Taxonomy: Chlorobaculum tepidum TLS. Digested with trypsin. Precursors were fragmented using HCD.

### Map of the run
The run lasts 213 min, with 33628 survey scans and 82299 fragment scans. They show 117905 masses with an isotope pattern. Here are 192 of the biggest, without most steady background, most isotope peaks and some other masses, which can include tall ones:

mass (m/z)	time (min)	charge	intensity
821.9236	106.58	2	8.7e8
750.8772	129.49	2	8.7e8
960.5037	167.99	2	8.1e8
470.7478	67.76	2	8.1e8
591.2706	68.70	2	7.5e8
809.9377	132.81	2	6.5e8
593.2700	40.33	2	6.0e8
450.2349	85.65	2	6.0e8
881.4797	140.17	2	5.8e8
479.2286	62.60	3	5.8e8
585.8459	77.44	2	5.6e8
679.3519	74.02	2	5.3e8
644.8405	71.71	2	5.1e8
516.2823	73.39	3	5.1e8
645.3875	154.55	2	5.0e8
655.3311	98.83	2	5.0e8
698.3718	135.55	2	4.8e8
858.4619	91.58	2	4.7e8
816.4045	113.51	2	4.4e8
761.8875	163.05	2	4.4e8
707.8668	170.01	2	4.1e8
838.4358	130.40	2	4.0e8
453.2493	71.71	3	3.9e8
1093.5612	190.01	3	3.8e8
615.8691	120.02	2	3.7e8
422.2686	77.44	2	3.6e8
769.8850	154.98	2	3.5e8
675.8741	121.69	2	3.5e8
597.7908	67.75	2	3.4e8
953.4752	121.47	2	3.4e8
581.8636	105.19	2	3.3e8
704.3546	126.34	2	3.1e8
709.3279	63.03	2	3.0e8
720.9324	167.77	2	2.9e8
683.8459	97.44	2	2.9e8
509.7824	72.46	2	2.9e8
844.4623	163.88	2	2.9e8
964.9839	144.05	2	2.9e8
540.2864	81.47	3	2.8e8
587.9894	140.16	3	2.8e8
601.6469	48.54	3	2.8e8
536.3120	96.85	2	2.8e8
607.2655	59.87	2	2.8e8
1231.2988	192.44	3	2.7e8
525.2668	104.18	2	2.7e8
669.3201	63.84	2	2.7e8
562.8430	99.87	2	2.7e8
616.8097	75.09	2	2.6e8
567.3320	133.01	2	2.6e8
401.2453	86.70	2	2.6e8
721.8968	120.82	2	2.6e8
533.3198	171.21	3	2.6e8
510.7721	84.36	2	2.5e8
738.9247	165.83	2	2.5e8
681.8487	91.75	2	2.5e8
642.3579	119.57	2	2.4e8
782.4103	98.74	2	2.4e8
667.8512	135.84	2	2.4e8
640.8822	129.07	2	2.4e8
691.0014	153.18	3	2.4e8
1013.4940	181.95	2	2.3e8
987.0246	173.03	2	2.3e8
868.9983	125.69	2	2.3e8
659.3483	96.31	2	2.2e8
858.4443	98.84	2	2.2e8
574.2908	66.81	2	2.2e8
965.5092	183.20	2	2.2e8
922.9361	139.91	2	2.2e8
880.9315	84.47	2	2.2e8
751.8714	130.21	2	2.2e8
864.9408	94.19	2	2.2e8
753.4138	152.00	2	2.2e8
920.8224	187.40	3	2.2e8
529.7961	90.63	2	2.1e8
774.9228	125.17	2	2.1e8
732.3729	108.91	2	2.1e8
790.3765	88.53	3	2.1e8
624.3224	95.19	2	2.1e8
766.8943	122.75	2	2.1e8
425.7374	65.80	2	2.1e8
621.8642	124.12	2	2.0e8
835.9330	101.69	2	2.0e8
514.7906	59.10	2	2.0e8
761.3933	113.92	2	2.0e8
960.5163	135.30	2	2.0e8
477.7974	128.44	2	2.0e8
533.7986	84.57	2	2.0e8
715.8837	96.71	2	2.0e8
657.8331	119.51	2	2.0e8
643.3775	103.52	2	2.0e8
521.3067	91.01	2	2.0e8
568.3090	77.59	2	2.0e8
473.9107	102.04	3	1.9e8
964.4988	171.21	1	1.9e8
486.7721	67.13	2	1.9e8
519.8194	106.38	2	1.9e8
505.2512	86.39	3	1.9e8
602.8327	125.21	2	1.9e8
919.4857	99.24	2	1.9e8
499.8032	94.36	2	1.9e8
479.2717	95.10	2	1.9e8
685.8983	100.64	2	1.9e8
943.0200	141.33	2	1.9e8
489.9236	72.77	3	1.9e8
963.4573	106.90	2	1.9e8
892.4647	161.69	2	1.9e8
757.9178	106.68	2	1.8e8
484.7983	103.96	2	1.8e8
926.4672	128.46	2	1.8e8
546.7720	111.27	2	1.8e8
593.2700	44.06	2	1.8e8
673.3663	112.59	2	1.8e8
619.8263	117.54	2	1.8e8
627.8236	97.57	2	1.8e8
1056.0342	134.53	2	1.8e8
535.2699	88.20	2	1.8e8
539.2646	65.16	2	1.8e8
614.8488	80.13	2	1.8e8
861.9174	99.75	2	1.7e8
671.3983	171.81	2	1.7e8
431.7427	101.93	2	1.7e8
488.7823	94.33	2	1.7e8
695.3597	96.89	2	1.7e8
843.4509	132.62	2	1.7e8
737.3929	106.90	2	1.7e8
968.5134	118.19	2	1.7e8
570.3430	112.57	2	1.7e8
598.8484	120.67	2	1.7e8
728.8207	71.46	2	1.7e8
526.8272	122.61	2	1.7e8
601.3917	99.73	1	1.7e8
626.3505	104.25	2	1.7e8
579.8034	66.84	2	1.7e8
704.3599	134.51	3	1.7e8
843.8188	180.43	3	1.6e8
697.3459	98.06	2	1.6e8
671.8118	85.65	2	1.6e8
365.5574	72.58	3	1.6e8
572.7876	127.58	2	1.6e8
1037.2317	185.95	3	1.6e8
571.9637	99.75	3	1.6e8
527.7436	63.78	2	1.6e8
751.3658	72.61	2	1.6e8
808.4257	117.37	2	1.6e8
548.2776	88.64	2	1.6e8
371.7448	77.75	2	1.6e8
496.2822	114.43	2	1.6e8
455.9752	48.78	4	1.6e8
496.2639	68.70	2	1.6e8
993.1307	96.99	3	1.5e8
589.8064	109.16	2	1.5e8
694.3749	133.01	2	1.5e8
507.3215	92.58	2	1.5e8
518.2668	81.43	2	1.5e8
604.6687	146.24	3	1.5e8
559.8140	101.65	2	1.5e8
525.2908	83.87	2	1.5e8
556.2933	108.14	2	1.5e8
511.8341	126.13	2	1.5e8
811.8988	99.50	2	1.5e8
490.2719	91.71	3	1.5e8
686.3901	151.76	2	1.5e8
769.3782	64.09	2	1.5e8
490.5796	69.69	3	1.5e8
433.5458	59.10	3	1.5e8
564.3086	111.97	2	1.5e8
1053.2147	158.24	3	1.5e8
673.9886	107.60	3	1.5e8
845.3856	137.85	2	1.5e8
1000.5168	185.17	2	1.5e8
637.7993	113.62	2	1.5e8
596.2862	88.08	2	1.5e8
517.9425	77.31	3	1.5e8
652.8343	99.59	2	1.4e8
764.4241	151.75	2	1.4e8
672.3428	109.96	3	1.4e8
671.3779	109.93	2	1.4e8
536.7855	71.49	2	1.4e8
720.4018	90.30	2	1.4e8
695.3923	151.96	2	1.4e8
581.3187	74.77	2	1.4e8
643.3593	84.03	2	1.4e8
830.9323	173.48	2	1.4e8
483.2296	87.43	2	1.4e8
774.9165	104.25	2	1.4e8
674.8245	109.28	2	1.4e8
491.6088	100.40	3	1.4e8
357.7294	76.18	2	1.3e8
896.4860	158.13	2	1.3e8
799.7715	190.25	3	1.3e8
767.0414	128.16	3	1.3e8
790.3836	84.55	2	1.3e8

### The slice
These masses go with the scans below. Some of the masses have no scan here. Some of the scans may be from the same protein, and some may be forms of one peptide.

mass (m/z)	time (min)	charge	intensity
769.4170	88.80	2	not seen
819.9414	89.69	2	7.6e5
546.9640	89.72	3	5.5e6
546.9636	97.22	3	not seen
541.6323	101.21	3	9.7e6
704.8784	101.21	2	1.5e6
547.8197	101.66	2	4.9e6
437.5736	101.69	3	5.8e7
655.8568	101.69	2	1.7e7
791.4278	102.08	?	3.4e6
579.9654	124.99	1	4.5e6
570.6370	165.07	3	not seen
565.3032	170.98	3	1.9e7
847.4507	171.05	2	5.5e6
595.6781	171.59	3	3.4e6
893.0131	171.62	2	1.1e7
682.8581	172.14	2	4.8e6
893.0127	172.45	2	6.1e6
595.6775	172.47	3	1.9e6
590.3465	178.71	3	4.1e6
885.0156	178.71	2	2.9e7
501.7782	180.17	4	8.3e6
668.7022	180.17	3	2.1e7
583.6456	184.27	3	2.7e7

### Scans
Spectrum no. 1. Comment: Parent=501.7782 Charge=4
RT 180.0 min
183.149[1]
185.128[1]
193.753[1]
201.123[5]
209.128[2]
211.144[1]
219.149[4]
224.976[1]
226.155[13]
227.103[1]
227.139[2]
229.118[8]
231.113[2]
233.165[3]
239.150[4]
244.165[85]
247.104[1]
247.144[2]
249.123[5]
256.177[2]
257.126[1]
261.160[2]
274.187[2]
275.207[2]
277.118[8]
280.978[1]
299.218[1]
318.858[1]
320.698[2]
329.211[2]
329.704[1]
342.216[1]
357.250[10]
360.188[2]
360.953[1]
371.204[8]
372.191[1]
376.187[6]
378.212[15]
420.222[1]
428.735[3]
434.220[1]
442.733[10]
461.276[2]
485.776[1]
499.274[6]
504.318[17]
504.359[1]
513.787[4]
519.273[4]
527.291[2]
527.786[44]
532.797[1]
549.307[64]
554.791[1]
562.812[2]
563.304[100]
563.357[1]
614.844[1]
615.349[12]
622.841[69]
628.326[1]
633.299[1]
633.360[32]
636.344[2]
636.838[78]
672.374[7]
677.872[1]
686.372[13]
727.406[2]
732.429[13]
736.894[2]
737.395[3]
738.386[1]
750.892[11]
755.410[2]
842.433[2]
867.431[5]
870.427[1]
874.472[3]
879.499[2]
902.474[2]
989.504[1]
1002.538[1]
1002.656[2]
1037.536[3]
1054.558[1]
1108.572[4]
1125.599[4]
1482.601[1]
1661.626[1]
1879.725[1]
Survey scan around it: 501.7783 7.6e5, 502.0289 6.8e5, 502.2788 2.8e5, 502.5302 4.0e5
Best hit: VRDIRDELGAFVEFLPK (prob. 0.99)
Fragment matches:
- 183.149: internal LP-CO
- 201.123: internal DI-CO
- 211.144: internal LP
- 219.149: internal FV-CO
- 226.155: y2-H2O
- 227.139: y2-NH3
- 229.118: internal DI
- 233.165: internal FL-CO
- 239.150: b2-NH3
- 244.165: y2
- 247.144: internal FV
- 249.123: internal EF-CO
- 256.177: b2
- 261.160: internal FL
- 277.118: internal EF
- 320.698: b5(2+)
- 357.250: y3
- 371.204: b3
- 376.187: internal FVE
- 378.212: b6(2+)
- 434.220: b7-NH3(2+)
- 442.733: b7(2+)
- 499.274: b8(2+)
- 504.318: y4
- 519.273: b9-NH3(2+)
- 527.786: b9(2+)
- 554.791: b10-NH3(2+)
- 563.304: b10(2+)
- 615.349: y5-H2O
- 628.326: b11-NH3(2+)
- 633.360: y5
- 636.838: b11(2+)
- 686.372: b12(2+)
- 732.429: y6
- 738.386: b6-NH3
- 750.892: b13(2+)
- 755.410: b6
- 867.431: b7-NH3
- 879.499: y7
- 1037.536: b9-NH3
- 1054.558: b9
- 1108.572: b10-NH3
- 1125.599: b10

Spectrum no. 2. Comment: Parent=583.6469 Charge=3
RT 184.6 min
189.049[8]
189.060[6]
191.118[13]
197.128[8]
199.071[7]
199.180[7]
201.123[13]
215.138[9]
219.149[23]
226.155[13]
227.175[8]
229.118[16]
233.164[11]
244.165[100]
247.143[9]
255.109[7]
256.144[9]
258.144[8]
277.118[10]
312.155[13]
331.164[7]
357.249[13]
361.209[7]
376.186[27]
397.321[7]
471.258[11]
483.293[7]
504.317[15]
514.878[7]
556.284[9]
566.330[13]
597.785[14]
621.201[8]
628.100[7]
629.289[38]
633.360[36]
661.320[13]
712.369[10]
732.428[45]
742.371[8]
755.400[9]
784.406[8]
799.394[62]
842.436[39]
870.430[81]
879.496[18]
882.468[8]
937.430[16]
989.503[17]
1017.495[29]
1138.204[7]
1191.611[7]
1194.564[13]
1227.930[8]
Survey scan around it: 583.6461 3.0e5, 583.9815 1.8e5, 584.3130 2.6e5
Compared with scan 1, the neutral mass is about 255.16 Da lighter. Recurring here: that scan's y2, y3, y4, y5, y6 and y7. Shifted by that mass: that scan's b9 to 799.394 (b7 here), b10 to 870.430 (b8 here).
Best hit: DIRDELGAFVEFLPK (prob. 0.99)
Fragment matches:
- 201.123: a2
- 219.149: internal FV-CO
- 226.155: y2-H2O
- 229.118: b2
- 244.165: y2
- 247.143: internal FV
- 277.118: internal EF
- 357.249: y3
- 376.186: internal FVE
- 504.317: y4
- 629.289: b5
- 633.360: y5
- 732.428: y6
- 742.371: b6
- 799.394: b7
- 842.436: a8
- 870.430: b8
- 879.496: y7
- 989.503: a9
- 1017.495: b9

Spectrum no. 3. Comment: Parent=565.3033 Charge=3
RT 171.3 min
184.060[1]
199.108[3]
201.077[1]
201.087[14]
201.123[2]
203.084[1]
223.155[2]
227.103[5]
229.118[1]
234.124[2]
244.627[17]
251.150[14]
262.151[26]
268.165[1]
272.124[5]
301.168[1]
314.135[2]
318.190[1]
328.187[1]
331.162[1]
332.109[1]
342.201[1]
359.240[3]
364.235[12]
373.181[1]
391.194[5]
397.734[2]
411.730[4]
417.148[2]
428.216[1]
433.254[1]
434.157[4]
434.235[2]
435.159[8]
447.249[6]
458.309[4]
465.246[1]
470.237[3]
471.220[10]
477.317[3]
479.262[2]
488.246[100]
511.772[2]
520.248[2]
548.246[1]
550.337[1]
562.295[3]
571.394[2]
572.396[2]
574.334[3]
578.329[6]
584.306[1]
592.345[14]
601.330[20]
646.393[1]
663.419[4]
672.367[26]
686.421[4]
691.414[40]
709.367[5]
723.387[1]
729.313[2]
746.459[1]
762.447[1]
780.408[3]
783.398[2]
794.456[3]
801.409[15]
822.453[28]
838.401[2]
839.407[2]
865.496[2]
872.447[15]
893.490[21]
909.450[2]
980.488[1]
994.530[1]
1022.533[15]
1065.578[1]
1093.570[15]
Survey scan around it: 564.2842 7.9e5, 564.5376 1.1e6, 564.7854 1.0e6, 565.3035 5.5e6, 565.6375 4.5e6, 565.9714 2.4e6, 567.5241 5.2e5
Best hit: LHILDVMAEAIPESR (prob. 0.99)
Fragment matches:
- 199.108: internal PE-CO
- 201.087: internal AE
- 201.123: internal LD-CO
- 203.084: internal MA
- 223.155: a2
- 227.103: internal PE
- 229.118: internal LD
- 244.627: y4(2+)
- 251.150: b2
- 262.151: y2
- 272.124: internal AEA
- 301.168: y5(2+)
- 314.135: internal PES
- 328.187: internal LDV
- 342.201: internal ILD
- 364.235: b3
- 373.181: y3-H2O
- 391.194: y3
- 411.730: b7(2+)
- 428.216: y8-NH3(2+)
- 447.249: b8(2+)
- 470.237: y4-H2O
- 471.220: y4-NH3
- 477.317: b4
- 479.262: internal HILD
- 488.246: y4
- 511.772: b9(2+)
- 574.334: b5-H2O
- 584.306: y5-NH3
- 592.345: b5
- 601.330: y5
- 663.419: a6
- 672.367: y6
- 691.414: b6
- 783.398: y7-H2O
- 794.456: a7
- 801.409: y7
- 822.453: b7
- 865.496: a8
- 872.447: y8
- 893.490: b8
- 1022.533: b9
- 1065.578: a10
- 1093.570: b10

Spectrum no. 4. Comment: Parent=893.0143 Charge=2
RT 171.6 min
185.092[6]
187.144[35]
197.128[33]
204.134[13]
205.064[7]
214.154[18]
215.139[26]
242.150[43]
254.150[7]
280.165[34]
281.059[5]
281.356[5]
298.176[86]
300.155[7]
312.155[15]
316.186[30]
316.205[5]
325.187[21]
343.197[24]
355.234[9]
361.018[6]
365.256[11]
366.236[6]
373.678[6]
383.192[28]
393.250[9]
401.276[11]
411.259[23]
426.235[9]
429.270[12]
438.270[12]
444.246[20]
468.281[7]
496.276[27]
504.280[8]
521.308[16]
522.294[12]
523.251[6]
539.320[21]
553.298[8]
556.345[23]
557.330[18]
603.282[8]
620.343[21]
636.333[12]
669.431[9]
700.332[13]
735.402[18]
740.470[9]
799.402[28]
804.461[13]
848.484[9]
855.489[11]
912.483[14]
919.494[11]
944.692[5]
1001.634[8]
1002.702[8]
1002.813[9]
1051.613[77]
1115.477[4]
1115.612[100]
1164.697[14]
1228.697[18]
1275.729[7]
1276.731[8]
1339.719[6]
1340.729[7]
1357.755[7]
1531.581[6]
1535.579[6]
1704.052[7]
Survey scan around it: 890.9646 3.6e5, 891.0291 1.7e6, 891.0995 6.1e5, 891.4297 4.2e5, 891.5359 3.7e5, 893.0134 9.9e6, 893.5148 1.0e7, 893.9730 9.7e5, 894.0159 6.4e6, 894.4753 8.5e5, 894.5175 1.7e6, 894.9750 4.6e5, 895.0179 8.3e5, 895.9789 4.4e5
Best hit: LTTIQIPVDAIGM[Oxidation]VIGK (prob. 0.99)
Fragment matches:
- 187.144: a2
- 197.128: b2-H2O
- 204.134: y2
- 215.139: b2
- 242.150: internal AIG
- 298.176: b3-H2O
- 300.155: internal DAI
- 312.155: internal PVD
- 316.186: b3
- 325.187: internal TIQ-H2O
- 343.197: internal TIQ
- 355.234: internal IQI
- 383.192: internal PVDA
- 401.276: a4
- 411.259: b4-H2O
- 429.270: b4
- 438.270: internal QIPV
- 444.246: internal TTIQ
- 496.276: internal PVDAI
- 539.320: b5-H2O
- 553.298: internal PVDAIG
- 556.345: y6-CH4SO
- 557.330: b5
- 620.343: y6
- 669.431: y7-CH4SO
- 740.470: y8-CH4SO
- 804.461: y8
- 855.489: y9-CH4SO
- 919.494: y9
- 1051.613: y11-CH4SO
- 1115.612: y11
- 1164.697: y12-CH4SO
- 1228.697: y12
- 1339.719: y13-NH3
- 1340.729: y13-NH3 13C

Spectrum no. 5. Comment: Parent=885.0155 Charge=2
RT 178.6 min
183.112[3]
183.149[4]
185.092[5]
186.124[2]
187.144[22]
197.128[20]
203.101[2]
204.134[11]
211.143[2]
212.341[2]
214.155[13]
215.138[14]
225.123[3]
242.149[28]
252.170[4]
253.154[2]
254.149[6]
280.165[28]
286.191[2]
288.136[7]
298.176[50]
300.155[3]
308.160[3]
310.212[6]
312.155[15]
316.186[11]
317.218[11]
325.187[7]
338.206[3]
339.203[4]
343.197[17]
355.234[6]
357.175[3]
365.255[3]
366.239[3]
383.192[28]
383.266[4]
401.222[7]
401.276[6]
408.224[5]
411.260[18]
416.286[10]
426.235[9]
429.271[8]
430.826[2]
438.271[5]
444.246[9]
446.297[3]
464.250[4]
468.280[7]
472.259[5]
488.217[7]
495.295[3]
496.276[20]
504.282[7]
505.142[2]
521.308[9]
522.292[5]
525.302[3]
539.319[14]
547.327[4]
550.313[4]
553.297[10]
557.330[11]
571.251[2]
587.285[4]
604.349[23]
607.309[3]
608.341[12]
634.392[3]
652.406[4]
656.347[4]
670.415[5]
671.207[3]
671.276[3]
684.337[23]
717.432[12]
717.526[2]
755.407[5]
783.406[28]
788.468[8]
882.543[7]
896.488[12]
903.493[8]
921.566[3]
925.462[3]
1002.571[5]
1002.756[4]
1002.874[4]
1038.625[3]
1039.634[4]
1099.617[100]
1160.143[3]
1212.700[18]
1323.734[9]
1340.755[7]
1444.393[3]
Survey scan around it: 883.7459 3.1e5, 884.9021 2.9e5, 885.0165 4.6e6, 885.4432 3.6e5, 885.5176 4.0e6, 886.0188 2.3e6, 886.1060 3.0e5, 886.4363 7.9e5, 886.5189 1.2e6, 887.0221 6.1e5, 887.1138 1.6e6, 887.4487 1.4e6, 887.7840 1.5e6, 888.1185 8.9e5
Relative to scan 4, this peptide measures about 16.00 Da lighter. Recurring here: scan 4's b2, b3, b4, b5 and y2. Shifted by that mass: that scan's y6 to 604.349, y8 to 788.468, y9 to 903.493, y11 to 1099.617, y12 to 1212.700.
Best hit: LTTIQIPVDAIGMVIGK (prob. 0.99)
Fragment matches:
- 183.149: internal IP-CO
- 185.092: internal TT-H2O
- 186.124: y2-H2O
- 187.144: a2
- 197.128: b2-H2O
- 203.101: internal TT
- 204.134: y2
- 211.143: internal IP
- 214.155: internal IQ-CO
- 215.138: b2
- 242.149: internal IQ
- 288.136: internal GMV
- 298.176: b3-H2O
- 300.155: internal DAI
- 310.212: internal IPV
- 312.155: internal PVD
- 316.186: b3
- 317.218: y3
- 325.187: internal TIQ-H2O
- 339.203: internal QIP
- 343.197: internal TIQ
- 355.234: internal IQI
- 357.175: internal DAIG
- 383.192: internal PVDA
- 401.222: internal IGMV
- 401.276: a4
- 411.260: b4-H2O
- 416.286: y4
- 429.271: b4
- 438.271: internal QIPV
- 444.246: internal TTIQ
- 496.276: internal PVDAI
- 539.319: b5-H2O
- 547.327: y5
- 550.313: y11(2+)
- 553.297: internal PVDAIG
- 557.330: b5
- 604.349: y6
- 652.406: b6-H2O
- 670.415: b6
- 717.432: y7
- 788.468: y8
- 903.493: y9
- 1002.571: y10
- 1099.617: y11
- 1212.700: y12
- 1323.734: y13-NH3
- 1340.755: y13

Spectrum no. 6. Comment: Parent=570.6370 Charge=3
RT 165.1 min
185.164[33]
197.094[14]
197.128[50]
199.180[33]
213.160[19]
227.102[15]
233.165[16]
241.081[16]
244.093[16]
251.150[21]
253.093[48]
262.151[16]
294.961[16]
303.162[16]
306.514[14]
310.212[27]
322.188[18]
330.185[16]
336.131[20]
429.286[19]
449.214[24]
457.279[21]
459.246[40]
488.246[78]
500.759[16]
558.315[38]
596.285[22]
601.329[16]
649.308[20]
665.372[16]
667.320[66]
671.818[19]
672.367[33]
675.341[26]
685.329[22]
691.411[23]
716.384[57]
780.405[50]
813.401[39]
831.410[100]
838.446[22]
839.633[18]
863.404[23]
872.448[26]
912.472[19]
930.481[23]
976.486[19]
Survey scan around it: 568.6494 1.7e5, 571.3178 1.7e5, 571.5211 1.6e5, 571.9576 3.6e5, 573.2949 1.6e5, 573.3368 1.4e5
Compared with scan 3, the neutral mass is about 16.00 Da heavier. The peaks in common include scan 3's b2, b6, y2, y4, y5, y6 and y8. Moved by the same mass: scan 3's b7 to 838.446.
Best hit: LHILDVM[Oxidation]AEAIPESR (prob. 0.99)
Fragment matches:
- 251.150: b2
- 262.151: y2
- 488.246: y4
- 601.329: y5
- 672.367: y6
- 691.411: b6
- 838.446: b7
- 872.448: y8

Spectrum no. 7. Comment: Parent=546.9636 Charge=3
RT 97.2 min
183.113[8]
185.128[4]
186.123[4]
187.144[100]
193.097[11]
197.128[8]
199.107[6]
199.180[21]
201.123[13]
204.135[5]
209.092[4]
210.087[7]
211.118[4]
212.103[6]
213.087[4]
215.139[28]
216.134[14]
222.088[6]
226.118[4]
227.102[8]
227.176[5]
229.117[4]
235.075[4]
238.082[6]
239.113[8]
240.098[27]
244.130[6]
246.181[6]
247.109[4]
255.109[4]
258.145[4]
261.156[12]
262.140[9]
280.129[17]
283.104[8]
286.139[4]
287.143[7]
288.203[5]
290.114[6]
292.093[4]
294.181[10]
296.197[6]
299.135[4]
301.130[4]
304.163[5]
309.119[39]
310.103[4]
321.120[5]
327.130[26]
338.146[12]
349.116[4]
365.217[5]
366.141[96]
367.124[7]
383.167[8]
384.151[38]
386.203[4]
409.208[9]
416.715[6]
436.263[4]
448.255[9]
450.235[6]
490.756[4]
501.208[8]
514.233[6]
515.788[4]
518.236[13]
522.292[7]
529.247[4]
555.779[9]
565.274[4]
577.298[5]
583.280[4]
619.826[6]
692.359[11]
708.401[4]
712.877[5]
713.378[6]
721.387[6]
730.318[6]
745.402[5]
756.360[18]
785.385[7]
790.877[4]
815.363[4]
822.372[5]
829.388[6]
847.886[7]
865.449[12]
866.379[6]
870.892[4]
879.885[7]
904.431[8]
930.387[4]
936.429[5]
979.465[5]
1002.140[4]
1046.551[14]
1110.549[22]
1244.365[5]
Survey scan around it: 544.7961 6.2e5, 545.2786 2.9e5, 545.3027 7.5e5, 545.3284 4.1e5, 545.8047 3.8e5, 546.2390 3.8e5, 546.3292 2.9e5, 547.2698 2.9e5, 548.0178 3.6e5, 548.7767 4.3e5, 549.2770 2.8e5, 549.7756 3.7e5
Best hit: TLVSKPEVGTIYM[Oxidation]GK (prob. 0.90)
Fragment matches:
- 186.123: y2-H2O
- 187.144: a2
- 197.128: b2-H2O
- 204.135: y2
- 215.139: b2
- 258.145: internal VGT
- 286.139: internal EVG
- 296.197: b3-H2O
- 450.235: y4-CH4SO
- 514.233: y4
- 555.779: y10(2+)
- 619.826: y11(2+)
- 712.877: y13(2+)
- 713.378: y13(2+) 13C
- 721.387: y7-CH4SO
- 785.385: y7
- 1046.551: y10-CH4SO
- 1110.549: y10

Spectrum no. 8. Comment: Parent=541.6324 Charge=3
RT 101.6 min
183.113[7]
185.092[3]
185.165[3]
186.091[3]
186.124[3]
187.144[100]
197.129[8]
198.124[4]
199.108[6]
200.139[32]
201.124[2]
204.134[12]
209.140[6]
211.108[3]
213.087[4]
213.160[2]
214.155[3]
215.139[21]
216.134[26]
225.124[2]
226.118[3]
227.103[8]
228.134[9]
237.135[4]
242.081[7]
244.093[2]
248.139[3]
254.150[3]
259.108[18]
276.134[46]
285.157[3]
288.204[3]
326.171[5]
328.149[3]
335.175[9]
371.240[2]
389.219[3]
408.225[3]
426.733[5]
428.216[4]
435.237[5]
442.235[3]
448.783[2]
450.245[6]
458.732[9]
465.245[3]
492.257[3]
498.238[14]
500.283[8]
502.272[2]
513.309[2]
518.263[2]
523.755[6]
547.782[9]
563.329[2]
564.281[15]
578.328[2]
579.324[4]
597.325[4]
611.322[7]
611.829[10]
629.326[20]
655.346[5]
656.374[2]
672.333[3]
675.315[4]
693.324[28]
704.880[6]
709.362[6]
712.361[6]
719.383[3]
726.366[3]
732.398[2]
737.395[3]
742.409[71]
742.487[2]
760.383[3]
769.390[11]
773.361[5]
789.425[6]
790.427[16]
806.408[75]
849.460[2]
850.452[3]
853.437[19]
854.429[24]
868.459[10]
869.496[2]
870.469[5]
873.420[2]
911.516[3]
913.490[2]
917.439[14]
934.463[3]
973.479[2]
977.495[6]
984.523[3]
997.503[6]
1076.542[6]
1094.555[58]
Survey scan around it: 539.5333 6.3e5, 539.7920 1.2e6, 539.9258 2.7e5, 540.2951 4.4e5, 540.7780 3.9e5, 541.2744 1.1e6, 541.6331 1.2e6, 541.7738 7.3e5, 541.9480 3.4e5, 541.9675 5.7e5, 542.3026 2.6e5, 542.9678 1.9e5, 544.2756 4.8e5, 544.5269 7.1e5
Against scan 7, this peptide measures about 15.99 Da lighter. Shared peaks include that scan's b2 and y2. Moved by the same mass, divided by the ion's charge: that scan's y4 to 498.238, y7 to 769.390, y10 to 1094.555, y10(2+) to 547.782, y11(2+) to 611.829.
Best hit: TLVSKPEVGTIYMGK (prob. 0.99)
Fragment matches:
- 186.124: y2-H2O
- 187.144: a2
- 197.129: b2-H2O
- 204.134: y2
- 215.139: b2
- 326.171: internal PEV
- 335.175: y3
- 498.238: y4
- 547.782: y10(2+)
- 563.329: b11(2+)
- 597.325: internal PEVGTI
- 611.322: y5
- 611.829: y11(2+)
- 655.346: y12(2+)
- 704.880: y13(2+)
- 769.390: y7
- 850.452: y8-H2O
- 868.459: y8
- 911.516: b9
- 997.503: y9
- 1076.542: y10-H2O
- 1094.555: y10
Another precursor seems to contribute: FQLEEM[Oxidation]LR [z=2] - b2 276.134, y2 288.204, b3 389.219, y3 435.237, b4 518.263, y4 564.281, y5 693.324, y6 806.408, y7 934.463

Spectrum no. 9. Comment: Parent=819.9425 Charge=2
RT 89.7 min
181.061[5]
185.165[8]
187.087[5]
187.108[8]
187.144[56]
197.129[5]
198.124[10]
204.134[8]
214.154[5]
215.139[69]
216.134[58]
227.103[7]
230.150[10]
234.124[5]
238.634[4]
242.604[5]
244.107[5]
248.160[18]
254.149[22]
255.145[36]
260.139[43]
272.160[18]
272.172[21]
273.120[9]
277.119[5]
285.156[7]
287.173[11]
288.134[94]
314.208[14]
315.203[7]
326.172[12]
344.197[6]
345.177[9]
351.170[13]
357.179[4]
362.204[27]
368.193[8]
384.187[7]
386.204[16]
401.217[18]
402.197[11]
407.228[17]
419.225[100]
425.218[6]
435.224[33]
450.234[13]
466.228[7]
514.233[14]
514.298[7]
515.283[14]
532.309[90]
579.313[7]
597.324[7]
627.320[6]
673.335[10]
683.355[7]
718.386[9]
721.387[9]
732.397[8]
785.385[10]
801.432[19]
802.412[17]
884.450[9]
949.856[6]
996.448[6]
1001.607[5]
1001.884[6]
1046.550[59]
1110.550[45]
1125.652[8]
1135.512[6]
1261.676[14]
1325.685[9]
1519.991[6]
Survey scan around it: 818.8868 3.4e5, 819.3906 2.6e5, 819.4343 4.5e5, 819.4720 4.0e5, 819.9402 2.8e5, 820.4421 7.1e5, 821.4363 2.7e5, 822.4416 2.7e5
Same neutral mass as scan 7, at another charge, but 7 min earlier. Shared peaks include that scan's b2, y2, y4, y7 and y10.
Best hit: TLVSKPEVGTIYM[Oxidation]GK (prob. 0.99)
Fragment matches:
- 187.108: y2-NH3
- 187.144: a2
- 197.129: b2-H2O
- 204.134: y2
- 215.139: b2
- 254.149: internal GTI-H2O
- 272.160: internal GTI
- 287.173: y3-CH4SO
- 314.208: b3
- 315.203: internal VSK
- 326.172: internal PEV
- 351.170: y3
- 435.224: internal GTIY
- 450.234: y4-CH4SO
- 514.233: y4
- 597.324: internal PEVGTI
- 627.320: y5
- 718.386: b13(2+)
- 721.387: y7-CH4SO
- 785.385: y7
- 884.450: y8
- 1046.550: y10-CH4SO
- 1110.550: y10
- 1125.652: b11
- 1261.676: y12-CH4SO
- 1325.685: y12

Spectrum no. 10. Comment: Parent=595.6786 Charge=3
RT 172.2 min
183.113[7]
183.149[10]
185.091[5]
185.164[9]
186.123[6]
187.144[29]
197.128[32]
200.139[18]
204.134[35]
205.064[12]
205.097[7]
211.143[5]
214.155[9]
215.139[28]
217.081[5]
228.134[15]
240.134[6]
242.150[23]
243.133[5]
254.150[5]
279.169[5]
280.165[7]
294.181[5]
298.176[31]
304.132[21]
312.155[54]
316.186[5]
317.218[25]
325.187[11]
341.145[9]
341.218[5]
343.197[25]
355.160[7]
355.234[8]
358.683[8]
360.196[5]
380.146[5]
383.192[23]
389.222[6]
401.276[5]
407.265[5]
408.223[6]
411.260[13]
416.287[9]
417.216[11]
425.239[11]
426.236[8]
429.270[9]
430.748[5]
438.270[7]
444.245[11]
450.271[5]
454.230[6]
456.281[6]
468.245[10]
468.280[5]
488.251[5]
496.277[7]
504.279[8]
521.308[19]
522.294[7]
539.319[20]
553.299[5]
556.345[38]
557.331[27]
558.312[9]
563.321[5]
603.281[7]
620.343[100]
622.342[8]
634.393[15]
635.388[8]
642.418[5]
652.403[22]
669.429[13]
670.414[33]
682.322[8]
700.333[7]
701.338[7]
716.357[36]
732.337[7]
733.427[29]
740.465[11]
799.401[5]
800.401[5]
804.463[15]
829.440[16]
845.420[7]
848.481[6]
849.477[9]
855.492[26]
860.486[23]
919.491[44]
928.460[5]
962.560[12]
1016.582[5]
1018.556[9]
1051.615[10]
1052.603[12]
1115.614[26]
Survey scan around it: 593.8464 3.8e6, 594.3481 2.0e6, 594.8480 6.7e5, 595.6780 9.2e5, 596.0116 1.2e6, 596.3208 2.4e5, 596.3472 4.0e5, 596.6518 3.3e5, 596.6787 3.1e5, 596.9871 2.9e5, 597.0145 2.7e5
Same neutral mass as scan 4, at another charge. Shared peaks include that scan's b3, b4, b5, y2, y6, y8, y9 and y11.
Best hit: LTTIQIPVDAIGM[Oxidation]VIGK (prob. 0.99)
Fragment matches:
- 183.149: internal IP-CO
- 186.123: y2-H2O
- 187.144: a2
- 197.128: b2-H2O
- 204.134: y2
- 205.064: internal GM[Oxidation]
- 211.143: internal IP
- 214.155: internal IQ-CO
- 215.139: b2
- 242.150: internal IQ
- 298.176: b3-H2O
- 304.132: internal GM[Oxidation]V
- 312.155: internal PVD
- 316.186: b3
- 317.218: y3
- 325.187: internal TIQ-H2O
- 343.197: internal TIQ
- 355.234: internal IQI
- 360.196: internal M[Oxidation]VI
- 383.192: internal PVDA
- 401.276: a4
- 411.260: b4-H2O
- 416.287: y4
- 417.216: internal IGM[Oxidation]V
- 425.239: internal IPVD
- 429.270: b4
- 438.270: internal QIPV
- 444.245: internal TTIQ
- 456.281: internal TIQI
- 496.277: internal PVDAI
- 539.319: b5-H2O
- 553.299: internal PVDAIG
- 556.345: y6-CH4SO
- 557.331: b5
- 558.312: y11(2+)
- 563.321: y5
- 620.343: y6
- 642.418: a6
- 652.403: b6-H2O
- 669.429: y7-CH4SO
- 670.414: b6
- 733.427: y7
- 740.465: y8-CH4SO
- 804.463: y8
- 855.492: y9-CH4SO
- 919.491: y9
- 1018.556: y10
- 1051.615: y11-CH4SO
- 1052.603: b10
- 1115.614: y11

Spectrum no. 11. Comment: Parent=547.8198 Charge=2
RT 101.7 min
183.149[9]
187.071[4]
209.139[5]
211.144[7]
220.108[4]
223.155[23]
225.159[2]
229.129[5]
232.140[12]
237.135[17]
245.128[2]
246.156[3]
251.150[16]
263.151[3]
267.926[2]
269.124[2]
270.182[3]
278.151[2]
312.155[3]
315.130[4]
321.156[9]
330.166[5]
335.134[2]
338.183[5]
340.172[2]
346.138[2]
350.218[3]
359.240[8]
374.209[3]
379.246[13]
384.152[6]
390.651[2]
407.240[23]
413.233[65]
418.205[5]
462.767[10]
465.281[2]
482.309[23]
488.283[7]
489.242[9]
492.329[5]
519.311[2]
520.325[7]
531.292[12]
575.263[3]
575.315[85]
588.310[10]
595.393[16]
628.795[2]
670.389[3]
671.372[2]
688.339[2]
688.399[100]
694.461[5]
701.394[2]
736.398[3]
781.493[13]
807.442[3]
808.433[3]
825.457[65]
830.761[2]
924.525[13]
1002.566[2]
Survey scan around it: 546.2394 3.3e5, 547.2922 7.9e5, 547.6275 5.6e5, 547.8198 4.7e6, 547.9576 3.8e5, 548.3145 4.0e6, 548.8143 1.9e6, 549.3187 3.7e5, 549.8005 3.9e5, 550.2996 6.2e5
Best hit: GLVHISEIAR (prob. 0.99)
Fragment matches:
- 209.139: internal VH-CO
- 223.155: internal HI-CO
- 229.129: y2-NH3
- 237.135: internal VH
- 246.156: y2
- 251.150: internal HI
- 270.182: b3
- 312.155: internal ISE-H2O
- 330.166: internal ISE
- 338.183: internal HIS
- 350.218: internal LVH
- 359.240: y3
- 379.246: a4
- 407.240: b4
- 413.233: y7(2+)
- 462.767: y8(2+)
- 488.283: y4
- 492.329: a5
- 519.311: y9(2+)
- 520.325: b5
- 575.315: y5
- 670.389: y6-H2O
- 671.372: y6-NH3
- 688.399: y6
- 736.398: b7
- 807.442: y7-H2O
- 808.433: y7-NH3
- 825.457: y7
- 924.525: y8

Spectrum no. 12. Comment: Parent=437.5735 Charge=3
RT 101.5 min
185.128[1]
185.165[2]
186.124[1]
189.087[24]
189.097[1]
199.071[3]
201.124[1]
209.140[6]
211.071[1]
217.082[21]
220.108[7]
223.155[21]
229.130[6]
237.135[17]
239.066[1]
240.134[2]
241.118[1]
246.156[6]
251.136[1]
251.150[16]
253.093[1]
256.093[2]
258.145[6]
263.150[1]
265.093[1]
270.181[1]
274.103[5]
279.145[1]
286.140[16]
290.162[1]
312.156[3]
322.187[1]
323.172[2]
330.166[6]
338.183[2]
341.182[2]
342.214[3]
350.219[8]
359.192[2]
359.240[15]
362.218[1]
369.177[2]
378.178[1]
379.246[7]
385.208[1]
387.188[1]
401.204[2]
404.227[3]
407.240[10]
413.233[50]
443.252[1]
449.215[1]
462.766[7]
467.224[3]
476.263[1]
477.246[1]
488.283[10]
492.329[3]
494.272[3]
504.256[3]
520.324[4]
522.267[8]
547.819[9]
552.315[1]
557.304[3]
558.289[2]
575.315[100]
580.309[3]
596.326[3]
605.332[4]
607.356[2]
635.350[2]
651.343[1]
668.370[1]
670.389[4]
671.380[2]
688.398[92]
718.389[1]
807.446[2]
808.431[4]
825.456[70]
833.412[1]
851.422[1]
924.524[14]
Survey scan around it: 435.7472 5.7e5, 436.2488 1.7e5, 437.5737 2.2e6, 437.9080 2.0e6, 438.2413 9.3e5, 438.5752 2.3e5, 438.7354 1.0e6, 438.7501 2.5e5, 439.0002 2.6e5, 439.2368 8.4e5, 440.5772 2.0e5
Relative to scan 11, the neutral mass is about 216.07 Da heavier. The two peak together, so the shorter may have broken off the longer in the ion source. Recurring here: that scan's y3, y4, y5, y6, y7, y7(2+), y8 and y8(2+).
Best hit: TDGLVHISEIAR (prob. 0.99)
Fragment matches:
- 185.128: internal IA
- 189.087: a2
- 199.071: b2-H2O
- 201.124: internal IS
- 209.140: internal VH-CO
- 217.082: b2
- 223.155: internal HI-CO
- 229.130: y2-NH3
- 237.135: internal VH
- 246.156: y2
- 251.150: internal HI
- 256.093: b3-H2O
- 270.181: internal GLV
- 274.103: b3
- 286.140: internal DGL
- 312.156: internal ISE-H2O
- 330.166: internal ISE
- 338.183: internal HIS
- 342.214: y3-NH3
- 350.219: internal LVH
- 359.192: a4
- 359.240: y3
- 369.177: b4-H2O
- 385.208: internal DGLV
- 387.188: b4
- 401.204: internal SEIA
- 404.227: y7-H2O(2+)
- 407.240: internal GLVH
- 413.233: y7(2+)
- 443.252: internal ISEI
- 462.766: y8(2+)
- 467.224: internal HISE
- 488.283: y4
- 547.819: y10(2+)
- 557.304: y5-H2O
- 558.289: y5-NH3
- 575.315: y5
- 596.326: y11-H2O(2+)
- 605.332: y11(2+)
- 670.389: y6-H2O
- 688.398: y6
- 718.389: b7-H2O
- 807.446: y7-H2O
- 808.431: y7-NH3
- 825.456: y7
- 924.524: y8

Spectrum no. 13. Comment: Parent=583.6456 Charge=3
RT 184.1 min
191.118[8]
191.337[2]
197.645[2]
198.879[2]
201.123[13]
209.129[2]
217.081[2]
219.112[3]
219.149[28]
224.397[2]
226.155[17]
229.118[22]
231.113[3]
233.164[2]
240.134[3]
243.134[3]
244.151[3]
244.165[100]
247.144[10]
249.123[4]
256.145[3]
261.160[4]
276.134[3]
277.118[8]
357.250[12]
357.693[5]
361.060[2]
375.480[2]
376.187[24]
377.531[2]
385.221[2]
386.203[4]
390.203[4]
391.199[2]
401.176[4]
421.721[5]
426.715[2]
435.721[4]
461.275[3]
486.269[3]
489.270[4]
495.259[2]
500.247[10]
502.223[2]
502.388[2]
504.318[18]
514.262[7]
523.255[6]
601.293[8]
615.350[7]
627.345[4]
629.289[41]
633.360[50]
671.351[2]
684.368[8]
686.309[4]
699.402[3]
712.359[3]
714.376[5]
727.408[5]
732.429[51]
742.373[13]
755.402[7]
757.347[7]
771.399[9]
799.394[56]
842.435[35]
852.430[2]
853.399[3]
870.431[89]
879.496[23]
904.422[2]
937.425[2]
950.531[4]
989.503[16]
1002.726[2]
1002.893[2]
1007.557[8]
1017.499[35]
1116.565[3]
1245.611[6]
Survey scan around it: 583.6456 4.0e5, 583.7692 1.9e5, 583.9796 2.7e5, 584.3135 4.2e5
Same precursor as scan 2. The peaks in common include that scan's b8, b9, y2, y3, y4, y5, y6 and y7.
Best hit: DIRDELGAFVEFLPK (prob. 0.99)
Fragment matches:
- 191.118: internal AF-CO
- 201.123: a2
- 219.112: internal AF
- 219.149: internal FV-CO
- 226.155: y2-H2O
- 229.118: b2
- 233.164: internal FL-CO
- 243.134: internal EL
- 244.151: y4-NH3(2+)
- 244.165: y2
- 247.144: internal FV
- 249.123: internal EF-CO
- 261.160: internal FL
- 276.134: internal GAF
- 277.118: internal EF
- 357.250: y3
- 376.187: internal FVE
- 385.221: b3
- 390.203: internal EFL
- 391.199: b7-H2O(2+)
- 401.176: internal RDE
- 426.715: b8-H2O(2+)
- 435.721: b8(2+)
- 489.270: internal VEFL
- 500.247: b4
- 504.318: y4
- 514.262: internal IRDE
- 523.255: internal FVEF
- 601.293: a5
- 615.350: y5-H2O
- 629.289: b5
- 633.360: y5
- 714.376: a6
- 732.429: y6
- 742.373: b6
- 771.399: a7
- 799.394: b7
- 842.435: a8
- 853.399: b8-NH3
- 870.431: b8
- 879.496: y7
- 950.531: y8
- 989.503: a9
- 1007.557: y9
- 1017.499: b9
- 1116.565: b10
- 1245.611: b11

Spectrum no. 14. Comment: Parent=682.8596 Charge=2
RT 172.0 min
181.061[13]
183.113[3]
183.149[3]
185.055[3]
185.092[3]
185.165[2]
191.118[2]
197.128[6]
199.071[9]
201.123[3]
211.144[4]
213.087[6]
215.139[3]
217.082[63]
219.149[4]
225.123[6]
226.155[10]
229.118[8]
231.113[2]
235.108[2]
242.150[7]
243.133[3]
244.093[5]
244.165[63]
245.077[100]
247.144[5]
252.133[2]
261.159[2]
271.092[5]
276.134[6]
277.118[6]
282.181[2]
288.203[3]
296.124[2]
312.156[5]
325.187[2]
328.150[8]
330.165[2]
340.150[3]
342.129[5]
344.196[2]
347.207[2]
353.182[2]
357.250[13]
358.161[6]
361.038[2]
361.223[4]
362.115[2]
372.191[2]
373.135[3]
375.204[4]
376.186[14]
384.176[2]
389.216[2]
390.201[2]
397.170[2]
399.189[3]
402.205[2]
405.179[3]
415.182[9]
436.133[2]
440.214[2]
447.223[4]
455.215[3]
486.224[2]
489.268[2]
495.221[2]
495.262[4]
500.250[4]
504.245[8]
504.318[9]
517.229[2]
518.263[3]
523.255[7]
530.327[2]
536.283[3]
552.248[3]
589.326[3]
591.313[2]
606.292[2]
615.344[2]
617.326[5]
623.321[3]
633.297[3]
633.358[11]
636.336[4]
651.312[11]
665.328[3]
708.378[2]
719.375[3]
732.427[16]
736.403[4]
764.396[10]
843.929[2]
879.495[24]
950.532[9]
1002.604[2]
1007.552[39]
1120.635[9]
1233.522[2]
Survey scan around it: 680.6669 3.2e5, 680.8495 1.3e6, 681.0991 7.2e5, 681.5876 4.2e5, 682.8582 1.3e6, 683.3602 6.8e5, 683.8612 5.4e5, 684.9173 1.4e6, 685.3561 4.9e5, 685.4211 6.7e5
Compared with scan 13, this peptide measures about 384.21 Da lighter. Recurring here: that scan's y2, y3, y4, y5, y6, y7, y8 and y9. Shifted by that mass: scan 13's b5 to 245.077 (b2 here), b6 to 358.161 (b3 here), b7 to 415.182 (b4 here), b8 to 486.224 (b5 here).
Best hit: DELGAFVEFLPK (prob. 0.99)
Fragment matches:
- 183.149: internal LP-CO
- 201.123: internal VE-CO
- 211.144: internal LP
- 215.139: internal EL-CO
- 217.082: a2
- 219.149: internal FV-CO
- 225.123: internal EL-H2O
- 226.155: y2-H2O
- 229.118: internal VE
- 242.150: internal LGA
- 243.133: internal EL
- 244.165: y2
- 245.077: b2
- 247.144: internal FV
- 261.159: internal FL
- 276.134: internal GAF
- 277.118: internal EF
- 330.165: a3
- 340.150: b3-H2O
- 357.250: y3
- 358.161: b3
- 372.191: internal EFL-H2O
- 375.204: internal GAFV
- 376.186: internal FVE
- 389.216: internal LGAF
- 390.201: internal EFL
- 397.170: b4-H2O
- 415.182: b4
- 447.223: internal AFVE
- 486.224: b5
- 489.268: internal VEFL
- 504.318: y4
- 523.255: internal FVEF
- 615.344: y5-H2O
- 633.358: y5
- 732.427: y6
- 879.495: y7
- 950.532: y8
- 1007.552: y9
- 1120.635: y10

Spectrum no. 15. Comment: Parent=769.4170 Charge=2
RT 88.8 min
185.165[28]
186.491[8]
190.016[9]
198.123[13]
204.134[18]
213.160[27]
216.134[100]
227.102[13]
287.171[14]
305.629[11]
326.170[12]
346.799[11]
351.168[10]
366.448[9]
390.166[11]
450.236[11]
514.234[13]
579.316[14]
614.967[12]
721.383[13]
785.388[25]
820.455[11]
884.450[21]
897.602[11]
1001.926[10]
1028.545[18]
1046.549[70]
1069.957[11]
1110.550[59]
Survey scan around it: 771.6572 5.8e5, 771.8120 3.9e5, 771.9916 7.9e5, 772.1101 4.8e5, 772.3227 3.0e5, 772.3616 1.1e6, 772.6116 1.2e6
Compared with scan 7, the neutral mass is about 101.05 Da lighter. Recurring here: that scan's y2, y4, y7 and y10.
Best hit: LVSKPEVGTIYM[Oxidation]GK (prob. 0.99)
Fragment matches:
- 185.165: a2
- 204.134: y2
- 213.160: b2
- 287.171: y3-CH4SO
- 326.170: internal PEV
- 351.168: y3
- 450.236: y4-CH4SO
- 514.234: y4
- 721.383: y7-CH4SO
- 785.388: y7
- 820.455: y8-CH4SO
- 884.450: y8
- 1046.549: y10-CH4SO
- 1110.550: y10

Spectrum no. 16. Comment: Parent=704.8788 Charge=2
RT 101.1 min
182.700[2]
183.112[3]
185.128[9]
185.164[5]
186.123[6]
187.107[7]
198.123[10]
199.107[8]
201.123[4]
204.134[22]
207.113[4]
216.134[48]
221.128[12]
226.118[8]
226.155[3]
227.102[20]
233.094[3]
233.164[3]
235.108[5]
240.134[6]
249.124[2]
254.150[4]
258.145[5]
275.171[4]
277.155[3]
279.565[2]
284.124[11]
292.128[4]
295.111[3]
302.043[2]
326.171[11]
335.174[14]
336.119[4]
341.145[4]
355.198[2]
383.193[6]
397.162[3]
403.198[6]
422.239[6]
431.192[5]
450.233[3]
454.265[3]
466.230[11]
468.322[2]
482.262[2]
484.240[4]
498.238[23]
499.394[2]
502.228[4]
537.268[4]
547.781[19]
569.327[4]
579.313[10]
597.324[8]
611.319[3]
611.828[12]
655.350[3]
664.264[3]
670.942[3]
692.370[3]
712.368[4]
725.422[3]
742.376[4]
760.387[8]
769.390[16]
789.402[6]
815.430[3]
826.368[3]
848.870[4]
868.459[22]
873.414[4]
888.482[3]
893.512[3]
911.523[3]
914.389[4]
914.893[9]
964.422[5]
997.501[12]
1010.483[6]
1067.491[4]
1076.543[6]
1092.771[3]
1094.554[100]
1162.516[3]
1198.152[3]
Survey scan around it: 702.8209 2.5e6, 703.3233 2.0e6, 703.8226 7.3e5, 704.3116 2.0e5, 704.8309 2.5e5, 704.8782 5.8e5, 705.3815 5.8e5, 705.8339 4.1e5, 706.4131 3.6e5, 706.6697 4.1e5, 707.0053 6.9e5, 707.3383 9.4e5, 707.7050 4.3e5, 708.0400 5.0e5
Compared with scan 8, the neutral mass is about 214.13 Da lighter. The two peak together, so the shorter may have broken off the longer in the ion source. Shared peaks include that scan's y5, y7, y8, y9, y10, y10(2+), y11(2+) and y12(2+).
Best hit: VSKPEVGTIYMGK (prob. 0.99)
Fragment matches:
- 186.123: y2-H2O
- 187.107: b2
- 198.123: internal SK-H2O
- 199.107: internal PE-CO
- 204.134: y2
- 216.134: internal SK
- 226.155: internal KP
- 227.102: internal PE
- 240.134: internal VGT-H2O
- 258.145: internal VGT
- 277.155: internal IY
- 295.111: internal YM
- 326.171: internal PEV
- 335.174: y3
- 355.198: internal KPE
- 383.193: internal PEVG
- 454.265: internal KPEV
- 484.240: internal PEVGT
- 498.238: y4
- 547.781: y10(2+)
- 597.324: internal PEVGTI
- 611.319: y5
- 611.828: y11(2+)
- 655.350: y12(2+)
- 712.368: y6
- 769.390: y7
- 868.459: y8
- 893.512: b9-H2O
- 911.523: b9
- 997.501: y9
- 1076.543: y10-H2O
- 1094.554: y10

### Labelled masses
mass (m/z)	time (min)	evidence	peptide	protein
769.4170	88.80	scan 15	LVSKPEVGTIYM[Oxidation]GK	pnp
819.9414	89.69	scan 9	TLVSKPEVGTIYM[Oxidation]GK	pnp
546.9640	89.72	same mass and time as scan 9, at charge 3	TLVSKPEVGTIYM[Oxidation]GK	pnp
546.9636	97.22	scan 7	TLVSKPEVGTIYM[Oxidation]GK	pnp
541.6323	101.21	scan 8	TLVSKPEVGTIYMGK	pnp
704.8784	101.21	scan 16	VSKPEVGTIYMGK	pnp
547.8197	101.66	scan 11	GLVHISEIAR	pnp
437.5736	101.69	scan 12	TDGLVHISEIAR	pnp
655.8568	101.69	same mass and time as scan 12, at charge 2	TDGLVHISEIAR	pnp
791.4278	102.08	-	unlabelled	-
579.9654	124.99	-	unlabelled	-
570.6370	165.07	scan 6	LHILDVM[Oxidation]AEAIPESR	pnp
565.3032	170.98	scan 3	LHILDVMAEAIPESR	pnp
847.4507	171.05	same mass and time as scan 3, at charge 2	LHILDVMAEAIPESR	pnp
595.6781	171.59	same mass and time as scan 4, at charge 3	LTTIQIPVDAIGM[Oxidation]VIGK	pnp
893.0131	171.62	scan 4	LTTIQIPVDAIGM[Oxidation]VIGK	pnp
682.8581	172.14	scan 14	DELGAFVEFLPK	pnp
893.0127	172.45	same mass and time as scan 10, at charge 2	LTTIQIPVDAIGM[Oxidation]VIGK	pnp
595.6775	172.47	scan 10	LTTIQIPVDAIGM[Oxidation]VIGK	pnp
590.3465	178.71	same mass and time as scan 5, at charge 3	LTTIQIPVDAIGMVIGK	pnp
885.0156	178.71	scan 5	LTTIQIPVDAIGMVIGK	pnp
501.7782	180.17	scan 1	VRDIRDELGAFVEFLPK	pnp
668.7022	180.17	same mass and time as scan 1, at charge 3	VRDIRDELGAFVEFLPK	pnp
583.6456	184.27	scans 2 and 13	DIRDELGAFVEFLPK	pnp

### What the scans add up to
- Scans 1, 2, 3, 4, 5, 6, 7, 8, 9, 10, 11, 12, 13, 14, 15 and 16: 10 peptides of Polyribonucleotide nucleotidyltransferase (pnp, Q8KBY3). These scans cover residues 548-562, 572-588 and 631-674 of its 733 residues.